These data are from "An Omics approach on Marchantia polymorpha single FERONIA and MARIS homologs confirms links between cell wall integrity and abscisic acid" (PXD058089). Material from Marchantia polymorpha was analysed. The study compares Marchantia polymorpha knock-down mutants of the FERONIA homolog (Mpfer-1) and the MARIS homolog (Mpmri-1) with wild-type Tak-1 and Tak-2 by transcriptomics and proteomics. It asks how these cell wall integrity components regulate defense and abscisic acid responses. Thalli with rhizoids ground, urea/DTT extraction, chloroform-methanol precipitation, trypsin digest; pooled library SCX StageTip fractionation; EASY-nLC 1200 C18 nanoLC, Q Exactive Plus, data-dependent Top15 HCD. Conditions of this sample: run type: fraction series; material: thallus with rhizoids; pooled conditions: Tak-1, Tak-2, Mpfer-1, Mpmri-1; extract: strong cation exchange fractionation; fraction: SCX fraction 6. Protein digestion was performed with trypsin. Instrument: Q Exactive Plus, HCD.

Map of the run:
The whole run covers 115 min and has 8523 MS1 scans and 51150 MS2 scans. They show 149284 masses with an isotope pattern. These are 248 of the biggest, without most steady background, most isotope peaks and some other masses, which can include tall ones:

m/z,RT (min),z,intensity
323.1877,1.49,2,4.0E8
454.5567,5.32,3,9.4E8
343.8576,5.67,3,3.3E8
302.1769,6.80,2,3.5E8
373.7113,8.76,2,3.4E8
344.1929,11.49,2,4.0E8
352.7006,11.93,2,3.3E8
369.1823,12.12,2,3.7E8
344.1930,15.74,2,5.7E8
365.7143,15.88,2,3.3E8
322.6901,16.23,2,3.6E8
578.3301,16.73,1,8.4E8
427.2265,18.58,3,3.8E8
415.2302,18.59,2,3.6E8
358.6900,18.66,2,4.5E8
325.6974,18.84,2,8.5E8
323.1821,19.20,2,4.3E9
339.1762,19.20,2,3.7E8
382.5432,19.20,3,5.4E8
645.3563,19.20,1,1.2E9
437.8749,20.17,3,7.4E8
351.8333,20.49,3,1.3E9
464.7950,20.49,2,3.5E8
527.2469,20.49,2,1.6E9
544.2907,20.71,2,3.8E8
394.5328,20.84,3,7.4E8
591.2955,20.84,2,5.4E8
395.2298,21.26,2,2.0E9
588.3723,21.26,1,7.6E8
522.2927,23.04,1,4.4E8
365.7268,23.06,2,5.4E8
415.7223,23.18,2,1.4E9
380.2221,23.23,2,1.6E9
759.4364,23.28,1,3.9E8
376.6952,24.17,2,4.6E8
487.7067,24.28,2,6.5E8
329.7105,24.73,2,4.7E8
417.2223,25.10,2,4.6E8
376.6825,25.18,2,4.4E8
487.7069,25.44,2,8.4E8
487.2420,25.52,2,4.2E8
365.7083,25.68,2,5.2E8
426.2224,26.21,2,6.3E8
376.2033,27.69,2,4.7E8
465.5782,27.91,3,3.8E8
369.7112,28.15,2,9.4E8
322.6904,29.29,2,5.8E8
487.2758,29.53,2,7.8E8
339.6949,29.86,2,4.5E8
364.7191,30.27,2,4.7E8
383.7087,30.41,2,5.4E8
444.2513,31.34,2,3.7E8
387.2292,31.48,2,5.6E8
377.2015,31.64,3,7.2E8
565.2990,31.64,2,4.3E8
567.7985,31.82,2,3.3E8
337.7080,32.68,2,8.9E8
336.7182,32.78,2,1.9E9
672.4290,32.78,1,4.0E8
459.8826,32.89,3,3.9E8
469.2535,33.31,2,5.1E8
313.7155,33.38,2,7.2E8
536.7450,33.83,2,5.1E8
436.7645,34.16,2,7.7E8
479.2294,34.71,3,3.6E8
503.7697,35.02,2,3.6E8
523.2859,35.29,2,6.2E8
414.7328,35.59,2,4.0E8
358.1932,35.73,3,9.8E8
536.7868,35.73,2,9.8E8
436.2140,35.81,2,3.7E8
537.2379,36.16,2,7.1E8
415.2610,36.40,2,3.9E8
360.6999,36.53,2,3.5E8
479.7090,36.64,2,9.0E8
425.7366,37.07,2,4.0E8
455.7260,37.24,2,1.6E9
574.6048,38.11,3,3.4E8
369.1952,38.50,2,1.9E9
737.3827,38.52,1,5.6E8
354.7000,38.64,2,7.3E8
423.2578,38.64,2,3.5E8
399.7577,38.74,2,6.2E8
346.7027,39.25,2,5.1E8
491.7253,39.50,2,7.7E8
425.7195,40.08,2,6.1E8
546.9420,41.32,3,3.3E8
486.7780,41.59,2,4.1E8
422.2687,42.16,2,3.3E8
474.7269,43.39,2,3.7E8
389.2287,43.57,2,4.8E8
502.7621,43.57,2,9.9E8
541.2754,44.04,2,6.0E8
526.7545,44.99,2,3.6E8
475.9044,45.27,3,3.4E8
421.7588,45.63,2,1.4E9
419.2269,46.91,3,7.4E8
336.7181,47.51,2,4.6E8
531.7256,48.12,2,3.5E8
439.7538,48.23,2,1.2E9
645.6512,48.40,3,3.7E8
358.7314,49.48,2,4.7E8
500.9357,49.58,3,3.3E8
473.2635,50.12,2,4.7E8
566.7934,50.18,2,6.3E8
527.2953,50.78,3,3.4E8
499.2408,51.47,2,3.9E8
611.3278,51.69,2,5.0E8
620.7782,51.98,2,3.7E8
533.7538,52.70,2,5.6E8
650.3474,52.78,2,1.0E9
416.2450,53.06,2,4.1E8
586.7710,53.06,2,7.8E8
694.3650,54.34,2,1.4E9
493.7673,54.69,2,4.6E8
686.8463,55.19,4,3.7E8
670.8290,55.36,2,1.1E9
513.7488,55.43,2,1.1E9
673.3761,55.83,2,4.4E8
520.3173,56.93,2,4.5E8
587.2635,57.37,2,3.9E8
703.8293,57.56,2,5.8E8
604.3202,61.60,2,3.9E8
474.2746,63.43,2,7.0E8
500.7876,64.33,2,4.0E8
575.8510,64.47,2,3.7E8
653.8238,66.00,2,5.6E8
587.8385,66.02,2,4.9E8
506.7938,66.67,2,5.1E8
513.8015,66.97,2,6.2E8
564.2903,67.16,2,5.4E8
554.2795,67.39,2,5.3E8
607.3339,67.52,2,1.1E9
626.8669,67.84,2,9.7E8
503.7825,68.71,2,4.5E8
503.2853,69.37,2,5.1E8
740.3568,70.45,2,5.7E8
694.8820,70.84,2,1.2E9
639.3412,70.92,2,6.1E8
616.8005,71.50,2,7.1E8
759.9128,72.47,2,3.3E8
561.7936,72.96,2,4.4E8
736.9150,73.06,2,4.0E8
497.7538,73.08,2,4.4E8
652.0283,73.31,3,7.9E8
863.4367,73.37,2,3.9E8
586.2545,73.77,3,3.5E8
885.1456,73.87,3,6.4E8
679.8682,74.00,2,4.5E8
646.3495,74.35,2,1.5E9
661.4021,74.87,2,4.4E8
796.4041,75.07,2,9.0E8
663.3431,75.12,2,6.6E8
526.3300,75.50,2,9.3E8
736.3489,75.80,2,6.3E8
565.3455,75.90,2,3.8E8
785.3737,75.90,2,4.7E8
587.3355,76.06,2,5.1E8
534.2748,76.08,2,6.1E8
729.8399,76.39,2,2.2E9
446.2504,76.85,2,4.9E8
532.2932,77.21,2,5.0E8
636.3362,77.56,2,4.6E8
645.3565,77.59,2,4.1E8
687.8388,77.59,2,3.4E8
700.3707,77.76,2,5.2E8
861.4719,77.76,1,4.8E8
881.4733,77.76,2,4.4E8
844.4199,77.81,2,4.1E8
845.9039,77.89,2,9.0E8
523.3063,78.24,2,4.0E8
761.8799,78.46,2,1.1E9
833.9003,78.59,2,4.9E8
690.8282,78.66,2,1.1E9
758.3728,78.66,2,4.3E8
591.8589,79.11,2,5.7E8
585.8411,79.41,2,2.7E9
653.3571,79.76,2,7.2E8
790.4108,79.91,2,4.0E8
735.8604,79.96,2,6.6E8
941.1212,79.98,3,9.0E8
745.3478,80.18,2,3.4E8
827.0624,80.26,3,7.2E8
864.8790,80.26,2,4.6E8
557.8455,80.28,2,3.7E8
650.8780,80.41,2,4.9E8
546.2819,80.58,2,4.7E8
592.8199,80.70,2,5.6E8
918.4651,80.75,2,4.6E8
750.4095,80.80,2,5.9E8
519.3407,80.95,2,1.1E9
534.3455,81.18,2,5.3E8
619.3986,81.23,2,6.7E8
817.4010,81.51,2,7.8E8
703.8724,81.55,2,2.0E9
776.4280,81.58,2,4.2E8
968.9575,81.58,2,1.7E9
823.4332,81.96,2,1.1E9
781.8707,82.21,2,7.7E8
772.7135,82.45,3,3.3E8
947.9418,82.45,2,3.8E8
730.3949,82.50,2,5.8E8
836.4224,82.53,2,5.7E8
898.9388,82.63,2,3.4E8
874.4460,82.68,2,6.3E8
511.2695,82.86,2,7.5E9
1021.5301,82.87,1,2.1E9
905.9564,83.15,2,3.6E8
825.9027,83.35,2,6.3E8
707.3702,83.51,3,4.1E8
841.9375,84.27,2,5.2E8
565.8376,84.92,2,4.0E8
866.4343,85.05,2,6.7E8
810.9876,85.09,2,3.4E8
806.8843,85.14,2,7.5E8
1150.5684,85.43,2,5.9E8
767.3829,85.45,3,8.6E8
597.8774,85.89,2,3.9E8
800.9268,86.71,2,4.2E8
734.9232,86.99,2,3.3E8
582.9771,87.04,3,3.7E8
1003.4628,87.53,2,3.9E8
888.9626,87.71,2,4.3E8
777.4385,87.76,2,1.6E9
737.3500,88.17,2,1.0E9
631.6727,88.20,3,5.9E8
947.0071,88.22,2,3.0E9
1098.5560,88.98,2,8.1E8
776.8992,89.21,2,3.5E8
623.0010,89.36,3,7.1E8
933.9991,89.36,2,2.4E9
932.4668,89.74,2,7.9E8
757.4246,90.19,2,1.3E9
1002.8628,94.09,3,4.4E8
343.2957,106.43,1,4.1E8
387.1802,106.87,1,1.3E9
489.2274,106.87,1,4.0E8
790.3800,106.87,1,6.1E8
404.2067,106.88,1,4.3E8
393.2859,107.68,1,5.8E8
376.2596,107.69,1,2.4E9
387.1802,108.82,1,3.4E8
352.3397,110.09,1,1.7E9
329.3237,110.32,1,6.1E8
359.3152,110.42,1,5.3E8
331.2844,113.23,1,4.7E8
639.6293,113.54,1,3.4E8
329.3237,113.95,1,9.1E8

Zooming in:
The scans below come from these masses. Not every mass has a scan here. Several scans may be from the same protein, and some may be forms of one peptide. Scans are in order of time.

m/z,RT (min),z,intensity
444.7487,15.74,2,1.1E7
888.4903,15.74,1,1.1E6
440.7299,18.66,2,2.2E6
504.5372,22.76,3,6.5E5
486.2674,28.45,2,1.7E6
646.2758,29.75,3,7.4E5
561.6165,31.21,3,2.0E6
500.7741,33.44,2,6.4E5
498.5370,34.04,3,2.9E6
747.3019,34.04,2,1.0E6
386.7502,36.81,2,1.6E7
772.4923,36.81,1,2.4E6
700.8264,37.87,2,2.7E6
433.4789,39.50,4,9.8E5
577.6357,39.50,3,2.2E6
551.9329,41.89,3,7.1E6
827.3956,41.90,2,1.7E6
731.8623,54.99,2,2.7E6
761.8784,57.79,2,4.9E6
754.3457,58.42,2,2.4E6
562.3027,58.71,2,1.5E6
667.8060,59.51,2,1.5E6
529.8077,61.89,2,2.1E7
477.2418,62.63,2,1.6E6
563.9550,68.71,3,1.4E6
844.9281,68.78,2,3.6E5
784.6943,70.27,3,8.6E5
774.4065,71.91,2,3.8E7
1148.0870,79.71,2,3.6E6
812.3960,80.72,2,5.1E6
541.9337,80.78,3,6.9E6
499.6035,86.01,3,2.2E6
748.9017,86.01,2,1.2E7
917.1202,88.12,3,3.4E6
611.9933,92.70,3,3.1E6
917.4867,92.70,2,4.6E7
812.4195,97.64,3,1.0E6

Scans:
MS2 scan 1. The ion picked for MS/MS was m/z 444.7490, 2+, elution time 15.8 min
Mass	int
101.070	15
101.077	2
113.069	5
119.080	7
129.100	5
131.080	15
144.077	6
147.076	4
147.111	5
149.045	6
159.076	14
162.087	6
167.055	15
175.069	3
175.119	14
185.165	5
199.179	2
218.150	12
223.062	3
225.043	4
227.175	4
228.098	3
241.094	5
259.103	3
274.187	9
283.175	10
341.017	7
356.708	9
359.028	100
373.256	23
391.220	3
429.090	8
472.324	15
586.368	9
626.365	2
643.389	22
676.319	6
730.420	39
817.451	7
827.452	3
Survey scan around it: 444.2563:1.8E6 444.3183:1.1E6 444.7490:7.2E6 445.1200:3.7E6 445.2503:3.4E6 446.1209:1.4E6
Matched peaks:
  175.119 y1
  274.187 y2
  373.256 y3
  472.324 y4
  586.368 y5
  643.389 y6
  730.420 y7
  817.451 y8
  159.076 b2
  626.365 y6-NH3
  356.708 y7-H2O²⁺
  228.098 b3-H2O
  131.080 a2
  147.076 internal SS-CO
  175.069 internal SS
  241.094 internal SGN-H2O
  259.103 internal SGN
Proposed sequence: ASSGNVVVR
Estimated confidence: secure, 99%
Runners-up: none close

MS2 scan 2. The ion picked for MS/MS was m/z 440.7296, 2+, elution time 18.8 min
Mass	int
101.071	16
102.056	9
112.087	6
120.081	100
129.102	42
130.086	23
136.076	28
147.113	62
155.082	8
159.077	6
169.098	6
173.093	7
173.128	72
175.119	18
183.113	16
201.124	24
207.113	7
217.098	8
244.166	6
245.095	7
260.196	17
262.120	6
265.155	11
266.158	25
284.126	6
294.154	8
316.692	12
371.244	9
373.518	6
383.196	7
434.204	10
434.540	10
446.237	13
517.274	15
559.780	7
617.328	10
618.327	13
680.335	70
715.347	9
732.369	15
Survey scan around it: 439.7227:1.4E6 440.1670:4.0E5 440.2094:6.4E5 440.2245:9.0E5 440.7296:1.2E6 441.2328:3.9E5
Matched peaks:
  175.119 y1
  446.237 y4
  517.274 y5
  680.335 y6
  201.124 b2
  183.113 b2-H2O
  173.128 a2
  112.087 imm. R-NH3
  136.076 imm. Y
Proposed sequence: TVYASPSR
Estimated confidence: secure, 99%
Runners-up: none close

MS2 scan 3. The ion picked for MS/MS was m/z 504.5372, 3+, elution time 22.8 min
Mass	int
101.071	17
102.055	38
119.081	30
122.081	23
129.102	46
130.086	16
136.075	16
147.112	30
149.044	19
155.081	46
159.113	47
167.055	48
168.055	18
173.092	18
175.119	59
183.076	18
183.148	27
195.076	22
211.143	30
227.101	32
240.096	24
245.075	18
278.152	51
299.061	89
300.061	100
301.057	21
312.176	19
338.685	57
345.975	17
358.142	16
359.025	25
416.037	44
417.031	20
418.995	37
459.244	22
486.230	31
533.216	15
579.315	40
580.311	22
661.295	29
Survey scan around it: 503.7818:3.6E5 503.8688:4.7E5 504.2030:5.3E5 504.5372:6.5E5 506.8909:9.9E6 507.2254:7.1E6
Matched peaks:
  175.119 y1
  312.176 y2
  459.244 y3
  661.295 y5
  533.216 y8²⁺
  183.076 b2-H2O
  102.055 a1
  173.092 a2
  101.071 imm. Q
Proposed sequence: EADEM(ox)EQSDFHR as its M+2 isotope
Estimated confidence: favoured, 80%
Runners-up: none close

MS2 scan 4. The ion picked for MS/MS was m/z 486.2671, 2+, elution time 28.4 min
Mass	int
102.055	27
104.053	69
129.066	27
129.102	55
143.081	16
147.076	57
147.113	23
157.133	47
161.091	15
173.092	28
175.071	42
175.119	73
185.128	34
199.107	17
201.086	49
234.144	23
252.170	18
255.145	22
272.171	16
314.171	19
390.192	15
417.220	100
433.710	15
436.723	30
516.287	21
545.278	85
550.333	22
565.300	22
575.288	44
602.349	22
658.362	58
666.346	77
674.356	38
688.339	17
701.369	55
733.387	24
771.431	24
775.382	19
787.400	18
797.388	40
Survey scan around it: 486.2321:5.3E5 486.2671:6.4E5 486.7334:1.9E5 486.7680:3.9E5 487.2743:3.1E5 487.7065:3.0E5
Matched peaks:
  175.119 y1
  417.220 y4
  545.278 y5
  658.362 y6
  201.086 b2
  314.171 b3
  102.055 a1
  173.092 a2
Proposed sequence: EALLQGGQR
Estimated confidence: probable, 85%
Runners-up: none close

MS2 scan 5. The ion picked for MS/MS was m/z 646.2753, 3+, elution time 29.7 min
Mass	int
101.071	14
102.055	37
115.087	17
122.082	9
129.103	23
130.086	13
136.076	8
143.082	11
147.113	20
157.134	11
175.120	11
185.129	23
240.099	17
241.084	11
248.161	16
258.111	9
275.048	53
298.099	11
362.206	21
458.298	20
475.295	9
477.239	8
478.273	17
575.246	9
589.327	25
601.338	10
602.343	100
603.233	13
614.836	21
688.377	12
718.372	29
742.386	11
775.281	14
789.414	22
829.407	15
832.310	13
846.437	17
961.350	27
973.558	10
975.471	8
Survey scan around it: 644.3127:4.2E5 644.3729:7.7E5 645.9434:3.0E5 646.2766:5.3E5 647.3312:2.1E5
Matched peaks:
  147.113 y1
  248.161 y2
  362.206 y3
  475.295 y4
  589.327 y5
  718.372 y6
  846.437 y7
  975.471 y8
  143.082 b2
  603.233 b5
  775.281 b7
  832.310 b8
  961.350 b9
  129.103 y1-H2O
  130.086 y1-NH3
  829.407 y7-NH3
  115.087 a2
  101.071 imm. Q
  102.055 imm. E
  136.076 imm. Y
Proposed sequence: AAC(cam)HYGDGEEQENLNTK as its M+1 isotope
Estimated confidence: secure, 99%
Runners-up: none close

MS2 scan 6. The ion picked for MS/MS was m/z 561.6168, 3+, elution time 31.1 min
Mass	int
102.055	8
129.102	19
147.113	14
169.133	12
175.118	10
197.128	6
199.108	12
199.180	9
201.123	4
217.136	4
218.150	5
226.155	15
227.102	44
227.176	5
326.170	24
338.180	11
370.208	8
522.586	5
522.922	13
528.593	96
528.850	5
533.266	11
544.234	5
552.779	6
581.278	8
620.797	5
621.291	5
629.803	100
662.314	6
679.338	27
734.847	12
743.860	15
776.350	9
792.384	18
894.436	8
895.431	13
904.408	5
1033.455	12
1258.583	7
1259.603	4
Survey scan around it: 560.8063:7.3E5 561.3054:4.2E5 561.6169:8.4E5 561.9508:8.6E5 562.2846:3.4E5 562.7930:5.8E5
Matched peaks:
  175.118 y1
  533.266 y4
  662.314 y5
  776.350 y6
  904.408 y7
  1033.455 y8
  581.278 y9²⁺
  629.803 y10²⁺
  679.338 y11²⁺
  743.860 y12²⁺
  792.384 y13²⁺
  528.593 y13³⁺
  197.128 b2
  326.170 b3
  620.797 y10-H2O²⁺
  621.291 y10-NH3²⁺
  734.847 y12-H2O²⁺
  169.133 a2
  199.108 internal PE-CO
  226.155 internal PK
  227.102 internal PE
  102.055 imm. E
Proposed sequence: VPEVPKEQNEEQTR
Estimated confidence: secure, 99%
Runners-up: none close

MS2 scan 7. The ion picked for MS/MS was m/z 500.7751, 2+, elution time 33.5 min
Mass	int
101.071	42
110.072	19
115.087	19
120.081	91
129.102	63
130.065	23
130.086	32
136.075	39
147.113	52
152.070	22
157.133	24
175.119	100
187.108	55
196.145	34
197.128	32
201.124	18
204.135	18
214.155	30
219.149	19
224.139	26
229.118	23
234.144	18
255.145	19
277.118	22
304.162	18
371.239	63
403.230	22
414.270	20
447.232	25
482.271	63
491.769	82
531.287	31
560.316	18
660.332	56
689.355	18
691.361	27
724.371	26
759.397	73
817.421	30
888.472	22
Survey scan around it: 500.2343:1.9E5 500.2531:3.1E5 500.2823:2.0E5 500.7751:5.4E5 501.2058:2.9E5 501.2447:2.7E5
Matched peaks:
  175.119 y1
  304.162 y2
  403.230 y3
  531.287 y4
  660.332 y5
  759.397 y6
  224.139 b2-H2O
  101.071 a1
  214.155 a2
  491.769 precursor-H2O²⁺
Proposed sequence: QLVEQVER
Estimated confidence: secure, 99%
Runners-up: none close

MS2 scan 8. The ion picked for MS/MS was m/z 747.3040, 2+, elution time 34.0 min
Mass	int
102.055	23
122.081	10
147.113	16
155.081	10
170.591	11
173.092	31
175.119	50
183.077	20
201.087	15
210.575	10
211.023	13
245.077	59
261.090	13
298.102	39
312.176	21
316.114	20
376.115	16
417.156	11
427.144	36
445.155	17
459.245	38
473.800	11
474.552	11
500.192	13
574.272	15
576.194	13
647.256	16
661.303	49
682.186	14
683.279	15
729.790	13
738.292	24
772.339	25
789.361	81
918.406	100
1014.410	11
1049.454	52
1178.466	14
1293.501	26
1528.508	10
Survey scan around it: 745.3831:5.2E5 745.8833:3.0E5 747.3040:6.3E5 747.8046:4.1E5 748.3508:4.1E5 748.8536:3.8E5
Matched peaks:
  175.119 y1
  312.176 y2
  459.245 y3
  574.272 y4
  661.303 y5
  789.361 y6
  918.406 y7
  1049.454 y8
  1293.501 y10
  647.256 y10²⁺
  201.087 b2
  316.114 b3
  445.155 b4
  576.194 b5
  772.339 y6-NH3
  183.077 b2-H2O
  298.102 b3-H2O
  427.144 b4-H2O
  102.055 a1
  173.092 a2
  738.292 precursor-H2O²⁺
  245.077 internal DE
  261.090 internal EM
  376.115 internal DEM
Proposed sequence: EADEMEQSDFHR
Estimated confidence: secure, 99%
Runners-up: none close

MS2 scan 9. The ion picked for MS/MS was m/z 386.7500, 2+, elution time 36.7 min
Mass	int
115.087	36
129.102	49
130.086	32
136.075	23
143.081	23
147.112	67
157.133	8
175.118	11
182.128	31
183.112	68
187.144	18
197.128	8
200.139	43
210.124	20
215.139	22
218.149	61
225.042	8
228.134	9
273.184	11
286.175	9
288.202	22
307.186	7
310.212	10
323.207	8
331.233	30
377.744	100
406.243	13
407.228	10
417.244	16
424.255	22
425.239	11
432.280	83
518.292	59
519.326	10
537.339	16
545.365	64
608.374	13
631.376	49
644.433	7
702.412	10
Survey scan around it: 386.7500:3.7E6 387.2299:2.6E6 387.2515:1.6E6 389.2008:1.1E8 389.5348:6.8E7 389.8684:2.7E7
Matched peaks:
  147.112 y1
  218.149 y2
  331.233 y3
  432.280 y4
  545.365 y5
  273.184 y5²⁺
  644.433 y6
  228.134 b2
  129.102 y1-H2O
  130.086 y1-NH3
  210.124 b2-H2O
  323.207 b3-H2O
  424.255 b4-H2O
  425.239 b4-NH3
  537.339 b5-H2O
  608.374 b6-H2O
  200.139 a2
  377.744 precursor-H2O²⁺
  187.144 internal IT-CO
  197.128 internal IT-H2O
  215.139 internal IT
  286.175 internal TLA
Proposed sequence: QVITLAK
Estimated confidence: secure, 99%
Runners-up: none close
Likely also present: AALTELR [z=2] - b2 143.081, y1 175.118, y2 288.202, y3 417.244, y4 518.292, y5 631.376, y6 702.412

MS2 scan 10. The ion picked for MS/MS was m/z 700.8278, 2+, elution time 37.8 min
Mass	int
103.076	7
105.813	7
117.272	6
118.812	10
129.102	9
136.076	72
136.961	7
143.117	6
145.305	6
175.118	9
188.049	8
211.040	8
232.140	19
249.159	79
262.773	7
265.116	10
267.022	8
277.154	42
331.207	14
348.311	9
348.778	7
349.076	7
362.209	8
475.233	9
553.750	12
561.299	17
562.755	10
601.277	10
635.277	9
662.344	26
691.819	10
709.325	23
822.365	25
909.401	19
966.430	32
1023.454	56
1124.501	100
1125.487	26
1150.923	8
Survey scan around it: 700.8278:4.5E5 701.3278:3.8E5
Matched peaks:
  175.118 y1
  232.140 y2
  331.207 y3
  561.299 y5
  662.344 y6
  822.365 y7
  909.401 y8
  966.430 y9
  1023.454 y10
  1124.501 y11
  562.755 y11²⁺
  277.154 b2
  553.750 y11-H2O²⁺
  635.277 y12-H2O²⁺
  249.159 a2
  691.819 precursor-H2O²⁺
  265.116 internal YT
  136.076 imm. Y
Proposed sequence: LYTGGSC(cam)TTEVGR
Estimated confidence: secure, 99%
Runners-up: none close

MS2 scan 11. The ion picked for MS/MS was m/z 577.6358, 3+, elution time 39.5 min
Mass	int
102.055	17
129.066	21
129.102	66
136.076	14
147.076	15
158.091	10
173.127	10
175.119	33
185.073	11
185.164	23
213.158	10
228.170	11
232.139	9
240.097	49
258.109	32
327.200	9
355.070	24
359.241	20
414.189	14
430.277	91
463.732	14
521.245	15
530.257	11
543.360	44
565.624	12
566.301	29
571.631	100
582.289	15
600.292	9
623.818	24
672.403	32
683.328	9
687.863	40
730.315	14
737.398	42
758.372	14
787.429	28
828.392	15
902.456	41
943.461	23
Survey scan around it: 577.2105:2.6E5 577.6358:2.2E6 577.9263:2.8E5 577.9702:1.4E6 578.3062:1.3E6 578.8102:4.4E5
Matched peaks:
  175.119 y1
  359.241 y3
  430.277 y4
  543.360 y5
  672.403 y6
  787.429 y7
  902.456 y8
  566.301 y10²⁺
  623.818 y11²⁺
  687.863 y12²⁺
  737.398 y13²⁺
  258.109 b2
  600.292 b5
  158.091 y1-NH3
  240.097 b2-H2O
  582.289 b5-H2O
  683.328 b6-H2O
  463.732 b8-H2O²⁺
  521.245 b9-H2O²⁺
  102.055 a1
  571.631 precursor-H2O³⁺
  228.170 internal VK
Proposed sequence: EQVKDTKDDEIAALR
Estimated confidence: secure, 99%
Runners-up: none close

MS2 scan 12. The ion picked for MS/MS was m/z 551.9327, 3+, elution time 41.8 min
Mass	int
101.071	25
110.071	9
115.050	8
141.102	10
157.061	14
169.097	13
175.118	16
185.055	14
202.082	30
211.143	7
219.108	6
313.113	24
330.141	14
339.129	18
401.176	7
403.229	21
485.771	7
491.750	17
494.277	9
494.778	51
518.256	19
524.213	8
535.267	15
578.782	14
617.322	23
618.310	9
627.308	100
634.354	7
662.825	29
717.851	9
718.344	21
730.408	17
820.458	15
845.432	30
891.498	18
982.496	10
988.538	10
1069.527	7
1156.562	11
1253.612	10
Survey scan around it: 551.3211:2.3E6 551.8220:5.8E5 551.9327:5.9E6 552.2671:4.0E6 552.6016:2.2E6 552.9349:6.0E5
Matched peaks:
  175.118 y1
  403.229 y3
  518.256 y4
  617.322 y5
  730.408 y6
  845.432 y7
  982.496 y8
  491.750 y8²⁺
  1069.527 y9
  535.267 y9²⁺
  1156.562 y10
  578.782 y10²⁺
  1253.612 y11
  627.308 y11²⁺
  662.825 y12²⁺
  202.082 b2
  330.141 b3
  401.176 b4
  618.310 y11-H2O²⁺
  717.851 y13-H2O²⁺
  718.344 y13-NH3²⁺
  185.055 b2-NH3
  313.113 b3-NH3
  141.102 internal AP-CO
  169.097 internal AP
  524.213 internal PSSHD
  101.071 imm. Q
  110.071 imm. H
Proposed sequence: SNQAPSSHDIVDVER
Estimated confidence: secure, 99%
Runners-up: none close

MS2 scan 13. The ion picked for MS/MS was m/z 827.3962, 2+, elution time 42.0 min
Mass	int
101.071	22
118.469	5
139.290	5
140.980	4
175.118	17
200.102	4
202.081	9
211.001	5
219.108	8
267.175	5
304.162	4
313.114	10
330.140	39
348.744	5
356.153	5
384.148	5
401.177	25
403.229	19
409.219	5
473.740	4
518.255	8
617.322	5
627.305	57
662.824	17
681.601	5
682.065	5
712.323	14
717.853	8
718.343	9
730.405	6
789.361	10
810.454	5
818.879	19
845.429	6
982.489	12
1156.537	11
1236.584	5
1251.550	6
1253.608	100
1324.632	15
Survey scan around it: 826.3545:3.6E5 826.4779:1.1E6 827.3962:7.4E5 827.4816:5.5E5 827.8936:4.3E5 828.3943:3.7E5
The same neutral mass as scan 12, in a different charge state and at about the same time. The peaks in common include that scan's y5, y6, y7, y8, y10, y11, y11²⁺ and y12²⁺.
Matched peaks:
  175.118 y1
  304.162 y2
  403.229 y3
  518.255 y4
  617.322 y5
  730.405 y6
  845.429 y7
  982.489 y8
  1156.537 y10
  1253.608 y11
  627.305 y11²⁺
  1324.632 y12
  662.824 y12²⁺
  202.081 b2
  330.140 b3
  401.177 b4
  1251.550 b12
  1236.584 y11-NH3
  717.853 y13-H2O²⁺
  718.343 y13-NH3²⁺
  313.114 b3-NH3
  384.148 b4-NH3
  818.879 precursor-NH3²⁺
  200.102 internal QA
  101.071 imm. Q
Proposed sequence: SNQAPSSHDIVDVER
Estimated confidence: secure, 99%
Runners-up: none close

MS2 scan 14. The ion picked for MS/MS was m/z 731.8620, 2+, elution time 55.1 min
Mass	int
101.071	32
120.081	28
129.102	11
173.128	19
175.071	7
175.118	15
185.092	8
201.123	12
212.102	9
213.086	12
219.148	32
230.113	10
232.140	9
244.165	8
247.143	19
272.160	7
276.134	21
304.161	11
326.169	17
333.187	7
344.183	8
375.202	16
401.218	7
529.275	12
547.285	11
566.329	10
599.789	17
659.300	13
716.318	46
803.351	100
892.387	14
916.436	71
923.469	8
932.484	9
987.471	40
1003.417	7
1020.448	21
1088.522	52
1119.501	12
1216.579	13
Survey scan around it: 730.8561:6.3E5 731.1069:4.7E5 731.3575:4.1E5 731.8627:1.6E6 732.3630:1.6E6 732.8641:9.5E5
Matched peaks:
  175.118 y1
  304.161 y2
  659.300 y5
  716.318 y6
  803.351 y7
  916.436 y8
  987.471 y9
  1088.522 y10
  1216.579 y11
  247.143 b2
  375.202 b3
  547.285 b5
  599.789 y11-H2O²⁺
  529.275 b5-H2O
  219.148 a2
  173.128 internal IS-CO
  201.123 internal IS
  212.102 internal QT-H2O
  230.113 internal QT
  272.160 internal AIS
  276.134 internal FQ
  101.071 imm. Q
  120.081 imm. F
Proposed sequence: VFQTAISGPEEER
Estimated confidence: secure, 99%
Runners-up: none close

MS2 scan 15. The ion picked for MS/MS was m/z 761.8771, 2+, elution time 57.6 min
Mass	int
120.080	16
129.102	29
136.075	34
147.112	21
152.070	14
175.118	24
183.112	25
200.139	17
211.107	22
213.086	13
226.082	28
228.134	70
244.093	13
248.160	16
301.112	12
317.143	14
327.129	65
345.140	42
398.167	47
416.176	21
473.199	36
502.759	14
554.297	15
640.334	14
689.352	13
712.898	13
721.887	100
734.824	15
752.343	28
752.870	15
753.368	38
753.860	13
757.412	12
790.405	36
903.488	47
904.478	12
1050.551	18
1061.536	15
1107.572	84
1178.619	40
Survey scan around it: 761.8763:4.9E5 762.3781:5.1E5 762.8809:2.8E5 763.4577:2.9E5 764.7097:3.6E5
Matched peaks:
  147.112 y1
  689.352 y5
  790.405 y6
  903.488 y7
  1050.551 y8
  1107.572 y9
  554.297 y9²⁺
  1178.619 y10
  640.334 y11²⁺
  244.093 b2
  345.140 b3
  416.176 b4
  473.199 b5
  129.102 y1-H2O
  226.082 b2-H2O
  327.129 b3-H2O
  398.167 b4-H2O
  317.143 a3
  752.870 precursor-H2O²⁺
  753.368 precursor-NH3²⁺
  120.080 imm. F
Proposed sequence: (ac)-SNTAGFLTEEQRK
Estimated confidence: secure, 99%
Runners-up: none close

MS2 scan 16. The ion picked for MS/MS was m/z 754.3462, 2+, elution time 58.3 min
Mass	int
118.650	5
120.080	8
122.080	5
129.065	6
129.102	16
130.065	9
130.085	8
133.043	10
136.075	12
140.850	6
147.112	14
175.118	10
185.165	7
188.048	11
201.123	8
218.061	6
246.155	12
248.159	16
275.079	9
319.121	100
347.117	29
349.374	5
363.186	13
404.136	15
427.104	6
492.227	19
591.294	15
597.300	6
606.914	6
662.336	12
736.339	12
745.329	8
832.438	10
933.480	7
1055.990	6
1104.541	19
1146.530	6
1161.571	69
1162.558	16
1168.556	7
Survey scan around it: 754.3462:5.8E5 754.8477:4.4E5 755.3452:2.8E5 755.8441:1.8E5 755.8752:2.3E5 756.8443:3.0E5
Matched peaks:
  147.112 y1
  248.159 y2
  363.186 y3
  492.227 y4
  591.294 y5
  662.336 y6
  832.438 y8
  933.480 y9
  1104.541 y12
  1161.571 y13
  347.117 b2
  404.136 b3
  129.102 y1-H2O
  130.085 y1-NH3
  133.043 a1
  319.121 a2
Proposed sequence: C(cam)WGGGGTGLAVEDTK
Estimated confidence: secure, 99%
Runners-up: none close

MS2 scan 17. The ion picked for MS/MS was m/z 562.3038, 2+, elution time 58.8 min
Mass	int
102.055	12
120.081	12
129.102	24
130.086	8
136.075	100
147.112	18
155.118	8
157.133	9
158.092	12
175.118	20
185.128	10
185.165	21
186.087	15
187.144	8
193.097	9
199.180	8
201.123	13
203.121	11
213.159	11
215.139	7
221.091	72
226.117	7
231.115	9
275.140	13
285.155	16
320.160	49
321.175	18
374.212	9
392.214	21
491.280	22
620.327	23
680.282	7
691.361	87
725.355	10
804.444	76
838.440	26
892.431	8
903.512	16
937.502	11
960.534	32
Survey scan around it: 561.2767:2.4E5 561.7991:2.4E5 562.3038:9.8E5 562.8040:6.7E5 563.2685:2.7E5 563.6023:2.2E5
Matched peaks:
  147.112 y1
  321.175 y3
  392.214 y4
  491.280 y5
  620.327 y6
  691.361 y7
  804.444 y8
  903.512 y9
  960.534 y10
  221.091 b2
  320.160 b3
  129.102 y1-H2O
  130.086 y1-NH3
  193.097 a2
  157.133 internal LA-CO
  185.128 internal LA
  185.165 internal VL-CO
  213.159 internal VL
  102.055 imm. E
  136.075 imm. Y
Proposed sequence: YGVLAEVASSK
Estimated confidence: secure, 99%
Runners-up: none close

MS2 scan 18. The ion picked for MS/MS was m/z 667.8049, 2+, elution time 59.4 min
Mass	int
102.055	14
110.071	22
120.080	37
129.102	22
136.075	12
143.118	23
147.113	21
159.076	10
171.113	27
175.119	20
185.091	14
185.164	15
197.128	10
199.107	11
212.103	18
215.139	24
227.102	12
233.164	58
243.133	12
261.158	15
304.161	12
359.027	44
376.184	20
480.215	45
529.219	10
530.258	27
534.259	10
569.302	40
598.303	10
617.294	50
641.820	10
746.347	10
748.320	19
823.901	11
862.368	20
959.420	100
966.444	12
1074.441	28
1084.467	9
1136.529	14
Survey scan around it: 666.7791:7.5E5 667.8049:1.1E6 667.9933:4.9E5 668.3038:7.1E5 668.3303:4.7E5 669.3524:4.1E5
Matched peaks:
  175.119 y1
  304.161 y2
  530.258 y4
  617.294 y5
  748.320 y6
  862.368 y7
  959.420 y8
  480.215 y8²⁺
  1074.441 y9
  261.158 b2
  376.184 b3
  529.219 y9-NH3²⁺
  233.164 a2
  185.091 internal SP
  199.107 internal PE-CO
  212.103 internal PN
  227.102 internal PE
  102.055 imm. E
  120.080 imm. F
Proposed sequence: LFDPNMSPEER
Estimated confidence: secure, 99%
Runners-up: none close

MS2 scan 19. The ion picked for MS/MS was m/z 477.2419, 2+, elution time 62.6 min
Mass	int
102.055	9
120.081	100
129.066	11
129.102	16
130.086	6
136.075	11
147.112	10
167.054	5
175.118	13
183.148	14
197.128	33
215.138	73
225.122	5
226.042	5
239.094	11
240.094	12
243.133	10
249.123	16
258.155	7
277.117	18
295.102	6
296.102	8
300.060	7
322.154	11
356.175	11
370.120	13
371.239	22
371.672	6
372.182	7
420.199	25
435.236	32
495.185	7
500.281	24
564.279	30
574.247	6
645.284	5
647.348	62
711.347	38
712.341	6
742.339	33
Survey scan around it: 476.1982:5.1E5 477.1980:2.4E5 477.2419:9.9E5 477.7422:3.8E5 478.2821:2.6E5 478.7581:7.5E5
Matched peaks:
  175.118 y1
  322.154 y2
  435.236 y3
  564.279 y4
  711.347 y5
  356.175 y5²⁺
  243.133 b2
  258.155 y2-CH4SO
  371.239 y3-CH4SO
  500.281 y4-CH4SO
  647.348 y5-CH4SO
  225.122 b2-H2O
  102.055 a1
  215.138 a2
  249.123 internal FE-CO
  277.117 internal FE
  120.081 imm. F
Proposed sequence: EIFELM(ox)R
Estimated confidence: secure, 99%
Runners-up: none close

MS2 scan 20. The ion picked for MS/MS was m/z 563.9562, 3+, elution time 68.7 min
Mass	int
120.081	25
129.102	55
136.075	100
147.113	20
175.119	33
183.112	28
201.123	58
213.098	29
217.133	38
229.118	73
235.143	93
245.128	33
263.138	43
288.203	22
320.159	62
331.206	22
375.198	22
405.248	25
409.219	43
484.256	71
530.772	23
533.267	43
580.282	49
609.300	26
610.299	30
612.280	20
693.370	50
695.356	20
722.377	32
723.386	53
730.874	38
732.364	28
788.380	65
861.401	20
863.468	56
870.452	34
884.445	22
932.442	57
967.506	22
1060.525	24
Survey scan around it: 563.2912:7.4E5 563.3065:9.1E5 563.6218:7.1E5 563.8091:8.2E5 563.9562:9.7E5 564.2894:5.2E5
Matched peaks:
  175.119 y1
  375.198 y3
  533.267 y5
  732.364 y7
  861.401 y8
  932.442 y9
  530.772 y10²⁺
  695.356 y13²⁺
  730.874 y14²⁺
  788.380 y15²⁺
  229.118 b2
  201.123 a2
Proposed sequence: LDADTLKAEAQSAAER as its M+1 isotope
Estimated confidence: secure, 99%
Runners-up: none close

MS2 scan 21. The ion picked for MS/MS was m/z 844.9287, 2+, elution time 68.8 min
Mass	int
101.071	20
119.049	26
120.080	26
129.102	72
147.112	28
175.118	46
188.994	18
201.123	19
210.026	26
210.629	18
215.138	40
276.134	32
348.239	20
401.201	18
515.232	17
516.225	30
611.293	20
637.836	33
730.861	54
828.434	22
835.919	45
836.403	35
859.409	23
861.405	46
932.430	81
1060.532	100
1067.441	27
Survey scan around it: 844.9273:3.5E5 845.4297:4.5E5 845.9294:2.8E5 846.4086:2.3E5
Matched peaks:
  175.118 y1
  861.405 y8
  932.430 y9
  1060.532 y10
  637.836 y12²⁺
  730.861 y14²⁺
  516.225 b5
  828.434 b8
  611.293 b6-H2O
  201.123 a2
  835.919 precursor-H2O²⁺
  836.403 precursor-NH3²⁺
  215.138 internal TL
  401.201 internal ADTL
  101.071 imm. Q
Proposed sequence: LDADTLKAEAQSAAER
Estimated confidence: probable, 90%
Runners-up: none close

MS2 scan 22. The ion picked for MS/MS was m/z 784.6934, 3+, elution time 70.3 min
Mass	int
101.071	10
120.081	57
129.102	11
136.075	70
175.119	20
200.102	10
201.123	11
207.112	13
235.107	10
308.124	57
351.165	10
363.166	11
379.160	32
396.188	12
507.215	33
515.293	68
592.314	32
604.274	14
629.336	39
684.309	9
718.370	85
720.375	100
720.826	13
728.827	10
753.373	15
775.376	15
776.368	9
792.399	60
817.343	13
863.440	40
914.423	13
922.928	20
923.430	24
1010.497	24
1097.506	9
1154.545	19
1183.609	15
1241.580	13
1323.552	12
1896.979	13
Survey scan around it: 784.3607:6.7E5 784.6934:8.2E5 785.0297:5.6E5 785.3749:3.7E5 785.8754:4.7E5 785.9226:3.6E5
Matched peaks:
  175.119 y1
  515.293 y5
  629.336 y6
  792.399 y7
  863.440 y8
  1010.497 y9
  1154.545 y11
  1241.580 y12
  922.928 y18²⁺
  308.124 b3
  379.160 b4
  507.215 b5
  604.274 b6
  775.376 y7-NH3
  914.423 y18-NH3²⁺
  1323.552 b14-H2O
  351.165 a4
  200.102 internal AQ
  207.112 internal YA-CO
  235.107 internal YA
  363.166 internal YAQ
  101.071 imm. Q
  120.081 imm. F
  136.075 imm. Y
  923.430 y18²⁺+i
Proposed sequence: SGYAQPGGYTQSGSFAYNPGVSR as its M+1 isotope
Estimated confidence: secure, 99%
Runners-up: none close

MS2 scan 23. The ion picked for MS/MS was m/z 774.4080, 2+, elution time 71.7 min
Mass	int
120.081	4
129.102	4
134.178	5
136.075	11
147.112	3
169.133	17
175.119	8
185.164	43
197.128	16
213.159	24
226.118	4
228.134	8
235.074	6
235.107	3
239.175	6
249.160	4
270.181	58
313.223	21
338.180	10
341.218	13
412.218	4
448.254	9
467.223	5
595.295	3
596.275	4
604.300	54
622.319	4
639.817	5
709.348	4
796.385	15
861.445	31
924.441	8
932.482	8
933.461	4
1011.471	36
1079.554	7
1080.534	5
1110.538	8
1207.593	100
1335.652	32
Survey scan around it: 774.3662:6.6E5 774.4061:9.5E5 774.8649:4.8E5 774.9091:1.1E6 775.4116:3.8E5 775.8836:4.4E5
Matched peaks:
  175.119 y1
  338.180 y2
  467.223 y3
  709.348 y5
  796.385 y6
  924.441 y7
  1011.471 y8
  1110.538 y9
  1207.593 y10
  604.300 y10²⁺
  639.817 y11²⁺
  1335.652 y12
  213.159 b2
  270.181 b3
  341.218 b4
  595.295 y10-H2O²⁺
  185.164 a2
  313.223 a4
  169.133 internal PV-CO
  197.128 internal PV
  226.118 internal GAP
  228.134 internal VGA
  412.218 internal PVSQ
  136.075 imm. Y
Proposed sequence: LVGAPVSQSLEEYR
Estimated confidence: secure, 99%
Runners-up: none close
Likely also present: YASM(ox)FAPAASSPFGK [z=2] - y1 147.112, b2 235.107, y4 448.254, y6 622.319, y9 861.445, y10 932.482, y11 1079.554

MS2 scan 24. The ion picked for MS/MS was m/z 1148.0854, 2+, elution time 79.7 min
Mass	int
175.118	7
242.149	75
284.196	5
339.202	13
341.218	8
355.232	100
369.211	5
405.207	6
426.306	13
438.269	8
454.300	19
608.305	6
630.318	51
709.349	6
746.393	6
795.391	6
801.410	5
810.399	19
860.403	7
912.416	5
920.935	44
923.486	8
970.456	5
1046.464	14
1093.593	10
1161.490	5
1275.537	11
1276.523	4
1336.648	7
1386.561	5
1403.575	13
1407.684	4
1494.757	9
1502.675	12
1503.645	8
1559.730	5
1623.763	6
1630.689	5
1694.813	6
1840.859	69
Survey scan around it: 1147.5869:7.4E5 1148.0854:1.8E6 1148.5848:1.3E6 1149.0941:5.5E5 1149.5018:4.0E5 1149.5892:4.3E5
Matched peaks:
  608.305 y5
  709.349 y6
  810.399 y7
  923.486 y8
  1093.593 y10
  1494.757 y14
  1623.763 y15
  284.196 b3
  801.410 b7
Proposed sequence: LLGLM(ox)QESANEGLITTSQM(ox)VK
Estimated confidence: probable, 90%
Runners-up: none close
Likely also present: IQLVPLQVQNDGETEPGATER [z=2] - y1 175.118, b2 242.149, b3 355.232, y3 405.207, b4 454.300, y6 630.318, y8 860.403, y10 1046.464, y11 1161.490, y12 1275.537, y14 1502.675, y17 1840.859

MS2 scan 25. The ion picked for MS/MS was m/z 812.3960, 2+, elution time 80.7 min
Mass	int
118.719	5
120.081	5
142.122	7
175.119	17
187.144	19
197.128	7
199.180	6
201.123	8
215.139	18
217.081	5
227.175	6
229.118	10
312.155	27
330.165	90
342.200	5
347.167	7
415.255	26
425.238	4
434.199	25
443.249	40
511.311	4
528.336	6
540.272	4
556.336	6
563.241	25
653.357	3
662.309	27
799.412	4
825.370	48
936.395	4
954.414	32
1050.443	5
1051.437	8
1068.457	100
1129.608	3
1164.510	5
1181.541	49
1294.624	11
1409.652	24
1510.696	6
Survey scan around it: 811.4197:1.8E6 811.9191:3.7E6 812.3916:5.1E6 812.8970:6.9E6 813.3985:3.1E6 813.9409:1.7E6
Matched peaks:
  175.119 y1
  347.167 y3
  434.199 y4
  563.241 y5
  662.309 y6
  825.370 y7
  954.414 y8
  1068.457 y9
  1181.541 y10
  1294.624 y11
  1409.652 y12
  1510.696 y13
  215.139 b2
  330.165 b3
  443.249 b4
  556.336 b5
  799.412 b7
  936.395 y8-H2O
  1050.443 y9-H2O
  1051.437 y9-NH3
  1164.510 y10-NH3
  197.128 b2-H2O
  312.155 b3-H2O
  425.238 b4-H2O
  187.144 a2
  415.255 a4
  528.336 a5
  199.180 internal LL-CO
  201.123 internal DL-CO
  217.081 internal TD
  227.175 internal LL
  229.118 internal DL
  342.200 internal DLL
Proposed sequence: ITDLLNEYVESGDR
Estimated confidence: secure, 99%
Runners-up: none close

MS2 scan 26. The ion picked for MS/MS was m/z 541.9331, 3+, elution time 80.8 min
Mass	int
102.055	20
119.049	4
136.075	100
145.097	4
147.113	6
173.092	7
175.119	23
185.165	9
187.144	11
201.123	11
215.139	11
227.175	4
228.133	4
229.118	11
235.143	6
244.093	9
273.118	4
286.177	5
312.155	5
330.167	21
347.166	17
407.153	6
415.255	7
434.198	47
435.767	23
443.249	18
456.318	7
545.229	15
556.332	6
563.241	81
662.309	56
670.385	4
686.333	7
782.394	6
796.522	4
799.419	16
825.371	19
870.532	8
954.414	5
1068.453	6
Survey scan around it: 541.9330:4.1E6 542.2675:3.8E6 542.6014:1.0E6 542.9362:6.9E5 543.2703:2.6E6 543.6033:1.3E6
The same neutral mass as scan 25, in a different charge state and at about the same time. Recurring here: that scan's y1, y3, y4, y5, y6, y7, y8 and y9.
Matched peaks:
  175.119 y1
  347.166 y3
  434.198 y4
  563.241 y5
  662.309 y6
  825.371 y7
  954.414 y8
  1068.453 y9
  215.139 b2
  330.167 b3
  443.249 b4
  556.332 b5
  799.419 b7
  273.118 y2-NH3
  545.229 y5-H2O
  312.155 b3-H2O
  782.394 b7-NH3
  187.144 a2
  415.255 a4
  201.123 internal DL-CO
  227.175 internal LL
  228.133 internal LN
  229.118 internal DL
  244.093 internal NE
  407.153 internal NEY
  102.055 imm. E
  136.075 imm. Y
Proposed sequence: ITDLLNEYVESGDR
Estimated confidence: secure, 99%
Runners-up: none close

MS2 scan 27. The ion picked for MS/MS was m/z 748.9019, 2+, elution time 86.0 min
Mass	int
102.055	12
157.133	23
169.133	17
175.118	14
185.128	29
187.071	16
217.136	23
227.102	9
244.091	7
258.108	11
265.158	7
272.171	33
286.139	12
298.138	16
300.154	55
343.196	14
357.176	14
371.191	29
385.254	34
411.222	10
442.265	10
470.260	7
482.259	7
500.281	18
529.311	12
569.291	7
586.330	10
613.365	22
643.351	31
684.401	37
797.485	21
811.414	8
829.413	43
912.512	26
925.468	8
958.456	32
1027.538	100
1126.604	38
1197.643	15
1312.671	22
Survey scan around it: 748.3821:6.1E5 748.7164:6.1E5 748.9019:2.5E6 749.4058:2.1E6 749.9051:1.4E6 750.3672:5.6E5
Matched peaks:
  175.118 y1
  272.171 y2
  385.254 y3
  500.281 y4
  613.365 y5
  684.401 y6
  797.485 y7
  912.512 y8
  1027.538 y9
  1126.604 y10
  1197.643 y11
  1312.671 y12
  185.128 b2
  300.154 b3
  371.191 b4
  470.260 b5
  157.133 a2
  343.196 a4
  442.265 a5
  187.071 internal AD
  258.108 internal ADA
  286.139 internal DAV
  357.176 internal ADAV
Proposed sequence: LADAVDDLALDIPR
Estimated confidence: secure, 99%
Runners-up: none close

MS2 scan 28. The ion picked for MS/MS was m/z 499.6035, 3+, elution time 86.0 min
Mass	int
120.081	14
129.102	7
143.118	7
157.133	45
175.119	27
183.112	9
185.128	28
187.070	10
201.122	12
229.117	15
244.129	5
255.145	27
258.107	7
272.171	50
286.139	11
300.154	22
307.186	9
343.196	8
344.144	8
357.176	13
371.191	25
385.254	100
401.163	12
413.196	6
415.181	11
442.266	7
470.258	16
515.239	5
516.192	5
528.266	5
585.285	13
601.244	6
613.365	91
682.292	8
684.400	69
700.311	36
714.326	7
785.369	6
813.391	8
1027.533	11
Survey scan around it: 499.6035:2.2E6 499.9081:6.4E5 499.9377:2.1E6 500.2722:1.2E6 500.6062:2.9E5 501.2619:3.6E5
The same neutral mass as scan 27, in a different charge state and at about the same time. Shared peaks include that scan's b4, b5, y1, y2, y3, y5, y6 and y9.
Matched peaks:
  175.119 y1
  272.171 y2
  385.254 y3
  613.365 y5
  307.186 y5²⁺
  684.400 y6
  1027.533 y9
  185.128 b2
  300.154 b3
  371.191 b4
  470.258 b5
  585.285 b6
  700.311 b7
  813.391 b8
  255.145 y2-NH3
  157.133 a2
  343.196 a4
  442.266 a5
  187.070 internal AD
  201.122 internal DL-CO
  229.117 internal DL
  258.107 internal ADA
  286.139 internal DAV
  344.144 internal DDL
  357.176 internal ADAV
  401.163 internal DAVD
  415.181 internal DDLA
Proposed sequence: LADAVDDLALDIPR
Estimated confidence: secure, 99%
Runners-up: none close

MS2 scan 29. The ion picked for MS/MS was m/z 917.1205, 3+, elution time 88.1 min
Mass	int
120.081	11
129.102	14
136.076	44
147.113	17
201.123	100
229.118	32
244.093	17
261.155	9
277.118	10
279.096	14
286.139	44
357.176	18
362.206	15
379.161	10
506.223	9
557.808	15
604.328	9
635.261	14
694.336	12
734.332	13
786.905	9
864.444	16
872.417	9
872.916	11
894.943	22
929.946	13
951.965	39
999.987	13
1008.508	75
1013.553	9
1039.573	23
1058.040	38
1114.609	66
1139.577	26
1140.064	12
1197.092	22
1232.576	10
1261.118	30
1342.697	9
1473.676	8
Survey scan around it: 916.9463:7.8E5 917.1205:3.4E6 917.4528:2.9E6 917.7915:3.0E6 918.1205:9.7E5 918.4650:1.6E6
Matched peaks:
  147.113 y1
  261.155 y3
  362.206 y4
  604.328 y6
  1114.609 y11
  557.808 y11²⁺
  786.905 y15²⁺
  894.943 y17²⁺
  951.965 y18²⁺
  1008.508 y19²⁺
  1058.040 y20²⁺
  1139.577 y21²⁺
  1197.092 y22²⁺
  1261.118 y24²⁺
  229.118 b2
  286.139 b3
  357.176 b4
  635.261 b6
  734.332 b7
  129.102 y1-H2O
  999.987 y19-NH3²⁺
  201.123 a2
  244.093 internal GAD
  279.096 internal DY
  136.076 imm. Y
Proposed sequence: DIGADYVLNSETEDIPAKVDEITGGK
Estimated confidence: secure, 99%
Runners-up: none close

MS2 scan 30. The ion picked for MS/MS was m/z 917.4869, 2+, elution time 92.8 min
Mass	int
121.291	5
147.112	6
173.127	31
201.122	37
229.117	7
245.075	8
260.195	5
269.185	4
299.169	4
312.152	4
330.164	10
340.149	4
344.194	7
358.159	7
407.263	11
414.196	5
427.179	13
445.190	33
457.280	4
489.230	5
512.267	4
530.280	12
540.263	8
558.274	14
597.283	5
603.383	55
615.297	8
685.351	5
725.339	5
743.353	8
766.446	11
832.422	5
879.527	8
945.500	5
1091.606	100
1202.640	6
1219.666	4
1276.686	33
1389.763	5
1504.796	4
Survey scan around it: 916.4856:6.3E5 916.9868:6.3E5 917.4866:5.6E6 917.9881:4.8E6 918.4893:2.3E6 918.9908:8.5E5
Matched peaks:
  147.112 y1
  260.195 y2
  407.263 y3
  603.383 y5
  766.446 y6
  879.527 y7
  1091.606 y9
  1219.666 y10
  1276.686 y11
  1389.763 y12
  1504.796 y13
  201.122 b2
  330.164 b3
  445.190 b4
  558.274 b5
  615.297 b6
  743.353 b7
  1202.640 y10-NH3
  312.152 b3-H2O
  427.179 b4-H2O
  540.263 b5-H2O
  597.283 b6-H2O
  725.339 b7-H2O
  173.127 a2
  530.280 a5
  229.117 internal DL
  245.075 internal ED
  299.169 internal LGQ
  340.149 internal LED-H2O
  344.194 internal PVF
  358.159 internal LED
  414.196 internal DLGQ
  457.280 internal PVFL
  489.230 internal PDLY
  685.351 internal PDLYPV
Proposed sequence: SLEDLGQPDLYPVFLK
Estimated confidence: secure, 99%
Runners-up: none close

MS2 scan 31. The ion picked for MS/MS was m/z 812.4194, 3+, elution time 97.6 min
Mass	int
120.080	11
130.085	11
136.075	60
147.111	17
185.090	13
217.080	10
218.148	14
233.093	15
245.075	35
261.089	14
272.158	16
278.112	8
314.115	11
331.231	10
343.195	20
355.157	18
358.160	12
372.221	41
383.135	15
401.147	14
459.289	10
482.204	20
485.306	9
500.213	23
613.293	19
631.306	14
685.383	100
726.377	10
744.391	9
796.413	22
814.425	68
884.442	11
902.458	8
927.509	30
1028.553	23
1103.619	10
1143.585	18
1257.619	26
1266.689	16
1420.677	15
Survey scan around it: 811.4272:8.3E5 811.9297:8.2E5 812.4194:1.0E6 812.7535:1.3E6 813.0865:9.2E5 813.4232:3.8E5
Matched peaks:
  147.111 y1
  218.148 y2
  331.231 y3
  459.289 y4
  685.383 y6
  343.195 y6²⁺
  814.425 y7
  927.509 y8
  1028.553 y9
  1143.585 y10
  1257.619 y11
  1420.677 y12
  261.089 b2
  631.306 b6
  744.391 b7
  902.458 b9
  130.085 y1-NH3
  796.413 y7-H2O
  314.115 b3-H2O
  401.147 b4-H2O
  500.213 b5-H2O
  613.293 b6-H2O
  726.377 b7-H2O
  884.442 b9-H2O
  233.093 a2
  217.080 internal DT
  272.158 internal ISA
  278.112 internal YN
  355.157 internal PEQ
  136.075 imm. Y
Proposed sequence: EMASVLISALYNDTIEPEQLAK
Estimated confidence: secure, 99%
Runners-up: none close

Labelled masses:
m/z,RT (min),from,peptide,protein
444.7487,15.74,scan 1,ASSGNVVVR,Enoyl reductase (ER) domain-containing protein (A0A176VPZ6)
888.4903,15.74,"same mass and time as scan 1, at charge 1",ASSGNVVVR,Enoyl reductase (ER) domain-containing protein (A0A176VPZ6)
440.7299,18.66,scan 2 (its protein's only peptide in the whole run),TVYASPSR,Uncharacterized protein (A0A176VH69) (rests on one peptide)
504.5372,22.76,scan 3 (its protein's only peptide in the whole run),EADEM(ox)EQSDFHR as its M+2 isotope (uncertain),"Dolichyl-diphosphooligosaccharide--protein glycosyltransferase subunit 3B (A0A176VAZ9), if the peptide is right (rests on one peptide)"
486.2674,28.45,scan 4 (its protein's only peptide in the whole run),EALLQGGQR,Tify domain-containing protein (A0A2R6WL11) (rests on one peptide)
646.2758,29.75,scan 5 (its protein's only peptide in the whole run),AAC(cam)HYGDGEEQENLNTK as its M+1 isotope,Nucleolar complex protein 2 homolog (A0A176WB25) (rests on one peptide)
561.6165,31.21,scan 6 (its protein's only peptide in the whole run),VPEVPKEQNEEQTR,RING-type domain-containing protein (A0AAF6BSQ3) (rests on one peptide)
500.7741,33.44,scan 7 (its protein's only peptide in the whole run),QLVEQVER,Nucleolar complex protein 2 homolog (A0A176WB25) (rests on one peptide)
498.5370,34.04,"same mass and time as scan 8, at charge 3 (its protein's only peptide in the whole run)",EADEMEQSDFHR,Dolichyl-diphosphooligosaccharide--protein glycosyltransferase subunit 3B (A0A176VAZ9) (rests on one peptide)
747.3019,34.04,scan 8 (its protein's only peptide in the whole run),EADEMEQSDFHR,Dolichyl-diphosphooligosaccharide--protein glycosyltransferase subunit 3B (A0A176VAZ9) (rests on one peptide)
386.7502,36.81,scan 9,QVITLAK,Enoyl reductase (ER) domain-containing protein (A0A176VPZ6)
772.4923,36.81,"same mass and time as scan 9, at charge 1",QVITLAK,Enoyl reductase (ER) domain-containing protein (A0A176VPZ6)
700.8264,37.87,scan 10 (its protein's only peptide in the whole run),LYTGGSC(cam)TTEVGR,Uncharacterized protein (A0A2R6VY40) (rests on one peptide)
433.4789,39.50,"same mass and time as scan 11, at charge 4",EQVKDTKDDEIAALR,Coiled-coil domain-containing protein SCD2 (A0A176WS73)
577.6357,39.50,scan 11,EQVKDTKDDEIAALR,Coiled-coil domain-containing protein SCD2 (A0A176WS73)
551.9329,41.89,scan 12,SNQAPSSHDIVDVER,Coiled-coil domain-containing protein SCD2 (A0A176WS73)
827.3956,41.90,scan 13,SNQAPSSHDIVDVER,Coiled-coil domain-containing protein SCD2 (A0A176WS73)
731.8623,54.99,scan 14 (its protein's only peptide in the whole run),VFQTAISGPEEER,Mediator of RNA polymerase II transcription subunit 33A (A0AAF6ANA1) (rests on one peptide)
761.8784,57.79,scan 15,(ac)-SNTAGFLTEEQRK,MI domain-containing protein (A0A176VVE9)
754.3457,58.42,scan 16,C(cam)WGGGGTGLAVEDTK,MI domain-containing protein (A0A176VVE9)
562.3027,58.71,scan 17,YGVLAEVASSK,Coiled-coil domain-containing protein SCD2 (A0A176WS73)
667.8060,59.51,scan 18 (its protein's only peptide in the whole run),LFDPNMSPEER,Hexosyltransferase (A0AAF6BZ79) (rests on one peptide)
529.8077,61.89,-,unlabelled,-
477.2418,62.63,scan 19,EIFELM(ox)R,Enoyl reductase (ER) domain-containing protein (A0A176VPZ6)
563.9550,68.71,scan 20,LDADTLKAEAQSAAER as its M+1 isotope,Coiled-coil domain-containing protein SCD2 (A0A176WS73)
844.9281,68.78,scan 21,LDADTLKAEAQSAAER,Coiled-coil domain-containing protein SCD2 (A0A176WS73)
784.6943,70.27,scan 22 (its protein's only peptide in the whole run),SGYAQPGGYTQSGSFAYNPGVSR as its M+1 isotope,RING-type domain-containing protein (A0AAF6BSQ3) (rests on one peptide)
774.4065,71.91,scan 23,LVGAPVSQSLEEYR,MI domain-containing protein (A0A176VVE9)
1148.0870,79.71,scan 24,LLGLM(ox)QESANEGLITTSQM(ox)VK,MI domain-containing protein (A0A176VVE9)
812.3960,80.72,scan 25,ITDLLNEYVESGDR,MI domain-containing protein (A0A176VVE9)
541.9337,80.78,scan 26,ITDLLNEYVESGDR,MI domain-containing protein (A0A176VVE9)
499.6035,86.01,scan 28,LADAVDDLALDIPR,MI domain-containing protein (A0A176VVE9)
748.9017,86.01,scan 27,LADAVDDLALDIPR,MI domain-containing protein (A0A176VVE9)
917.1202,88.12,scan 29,DIGADYVLNSETEDIPAKVDEITGGK,Enoyl reductase (ER) domain-containing protein (A0A176VPZ6)
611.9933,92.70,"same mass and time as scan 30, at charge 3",SLEDLGQPDLYPVFLK,MI domain-containing protein (A0A176VVE9)
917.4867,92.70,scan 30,SLEDLGQPDLYPVFLK,MI domain-containing protein (A0A176VVE9)
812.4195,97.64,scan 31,EMASVLISALYNDTIEPEQLAK,MI domain-containing protein (A0A176VVE9)

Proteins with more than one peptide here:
- Scans 1, 9, 19 and 29: 4 peptides of Enoyl reductase (ER) domain-containing protein (AXG93_4321s1030, A0A176VPZ6). These scans cover residues 141-149, 278-284, 305-330 and 402-408 of its 448 residues.
- Scans 5 and 7: 2 peptides of Nucleolar complex protein 2 homolog (AXG93_3233s1090, A0A176WB25). These scans cover residues 176-192 and 573-580 of its 816 residues.
- Scans 6 and 22: 2 peptides of RING-type domain-containing protein (Mp_6g16430, A0AAF6BSQ3). These scans cover residues 325-347 and 392-405 of its 450 residues.
- Scans 11, 12, 13, 17, 20 and 21: 4 peptides of Coiled-coil domain-containing protein SCD2 (AXG93_464s1070, A0A176WS73). These scans cover residues 278-308, 353-363 and 495-509 of its 571 residues.
- Scans 15, 16, 23, 24, 25, 26, 27, 28, 30 and 31: 8 peptides of MI domain-containing protein (AXG93_4343s1630, A0A176VVE9). These scans cover residues 2-14, 110-123, 175-196, 290-303, 365-378, 444-459, 572-586 and 637-657 of its 711 residues.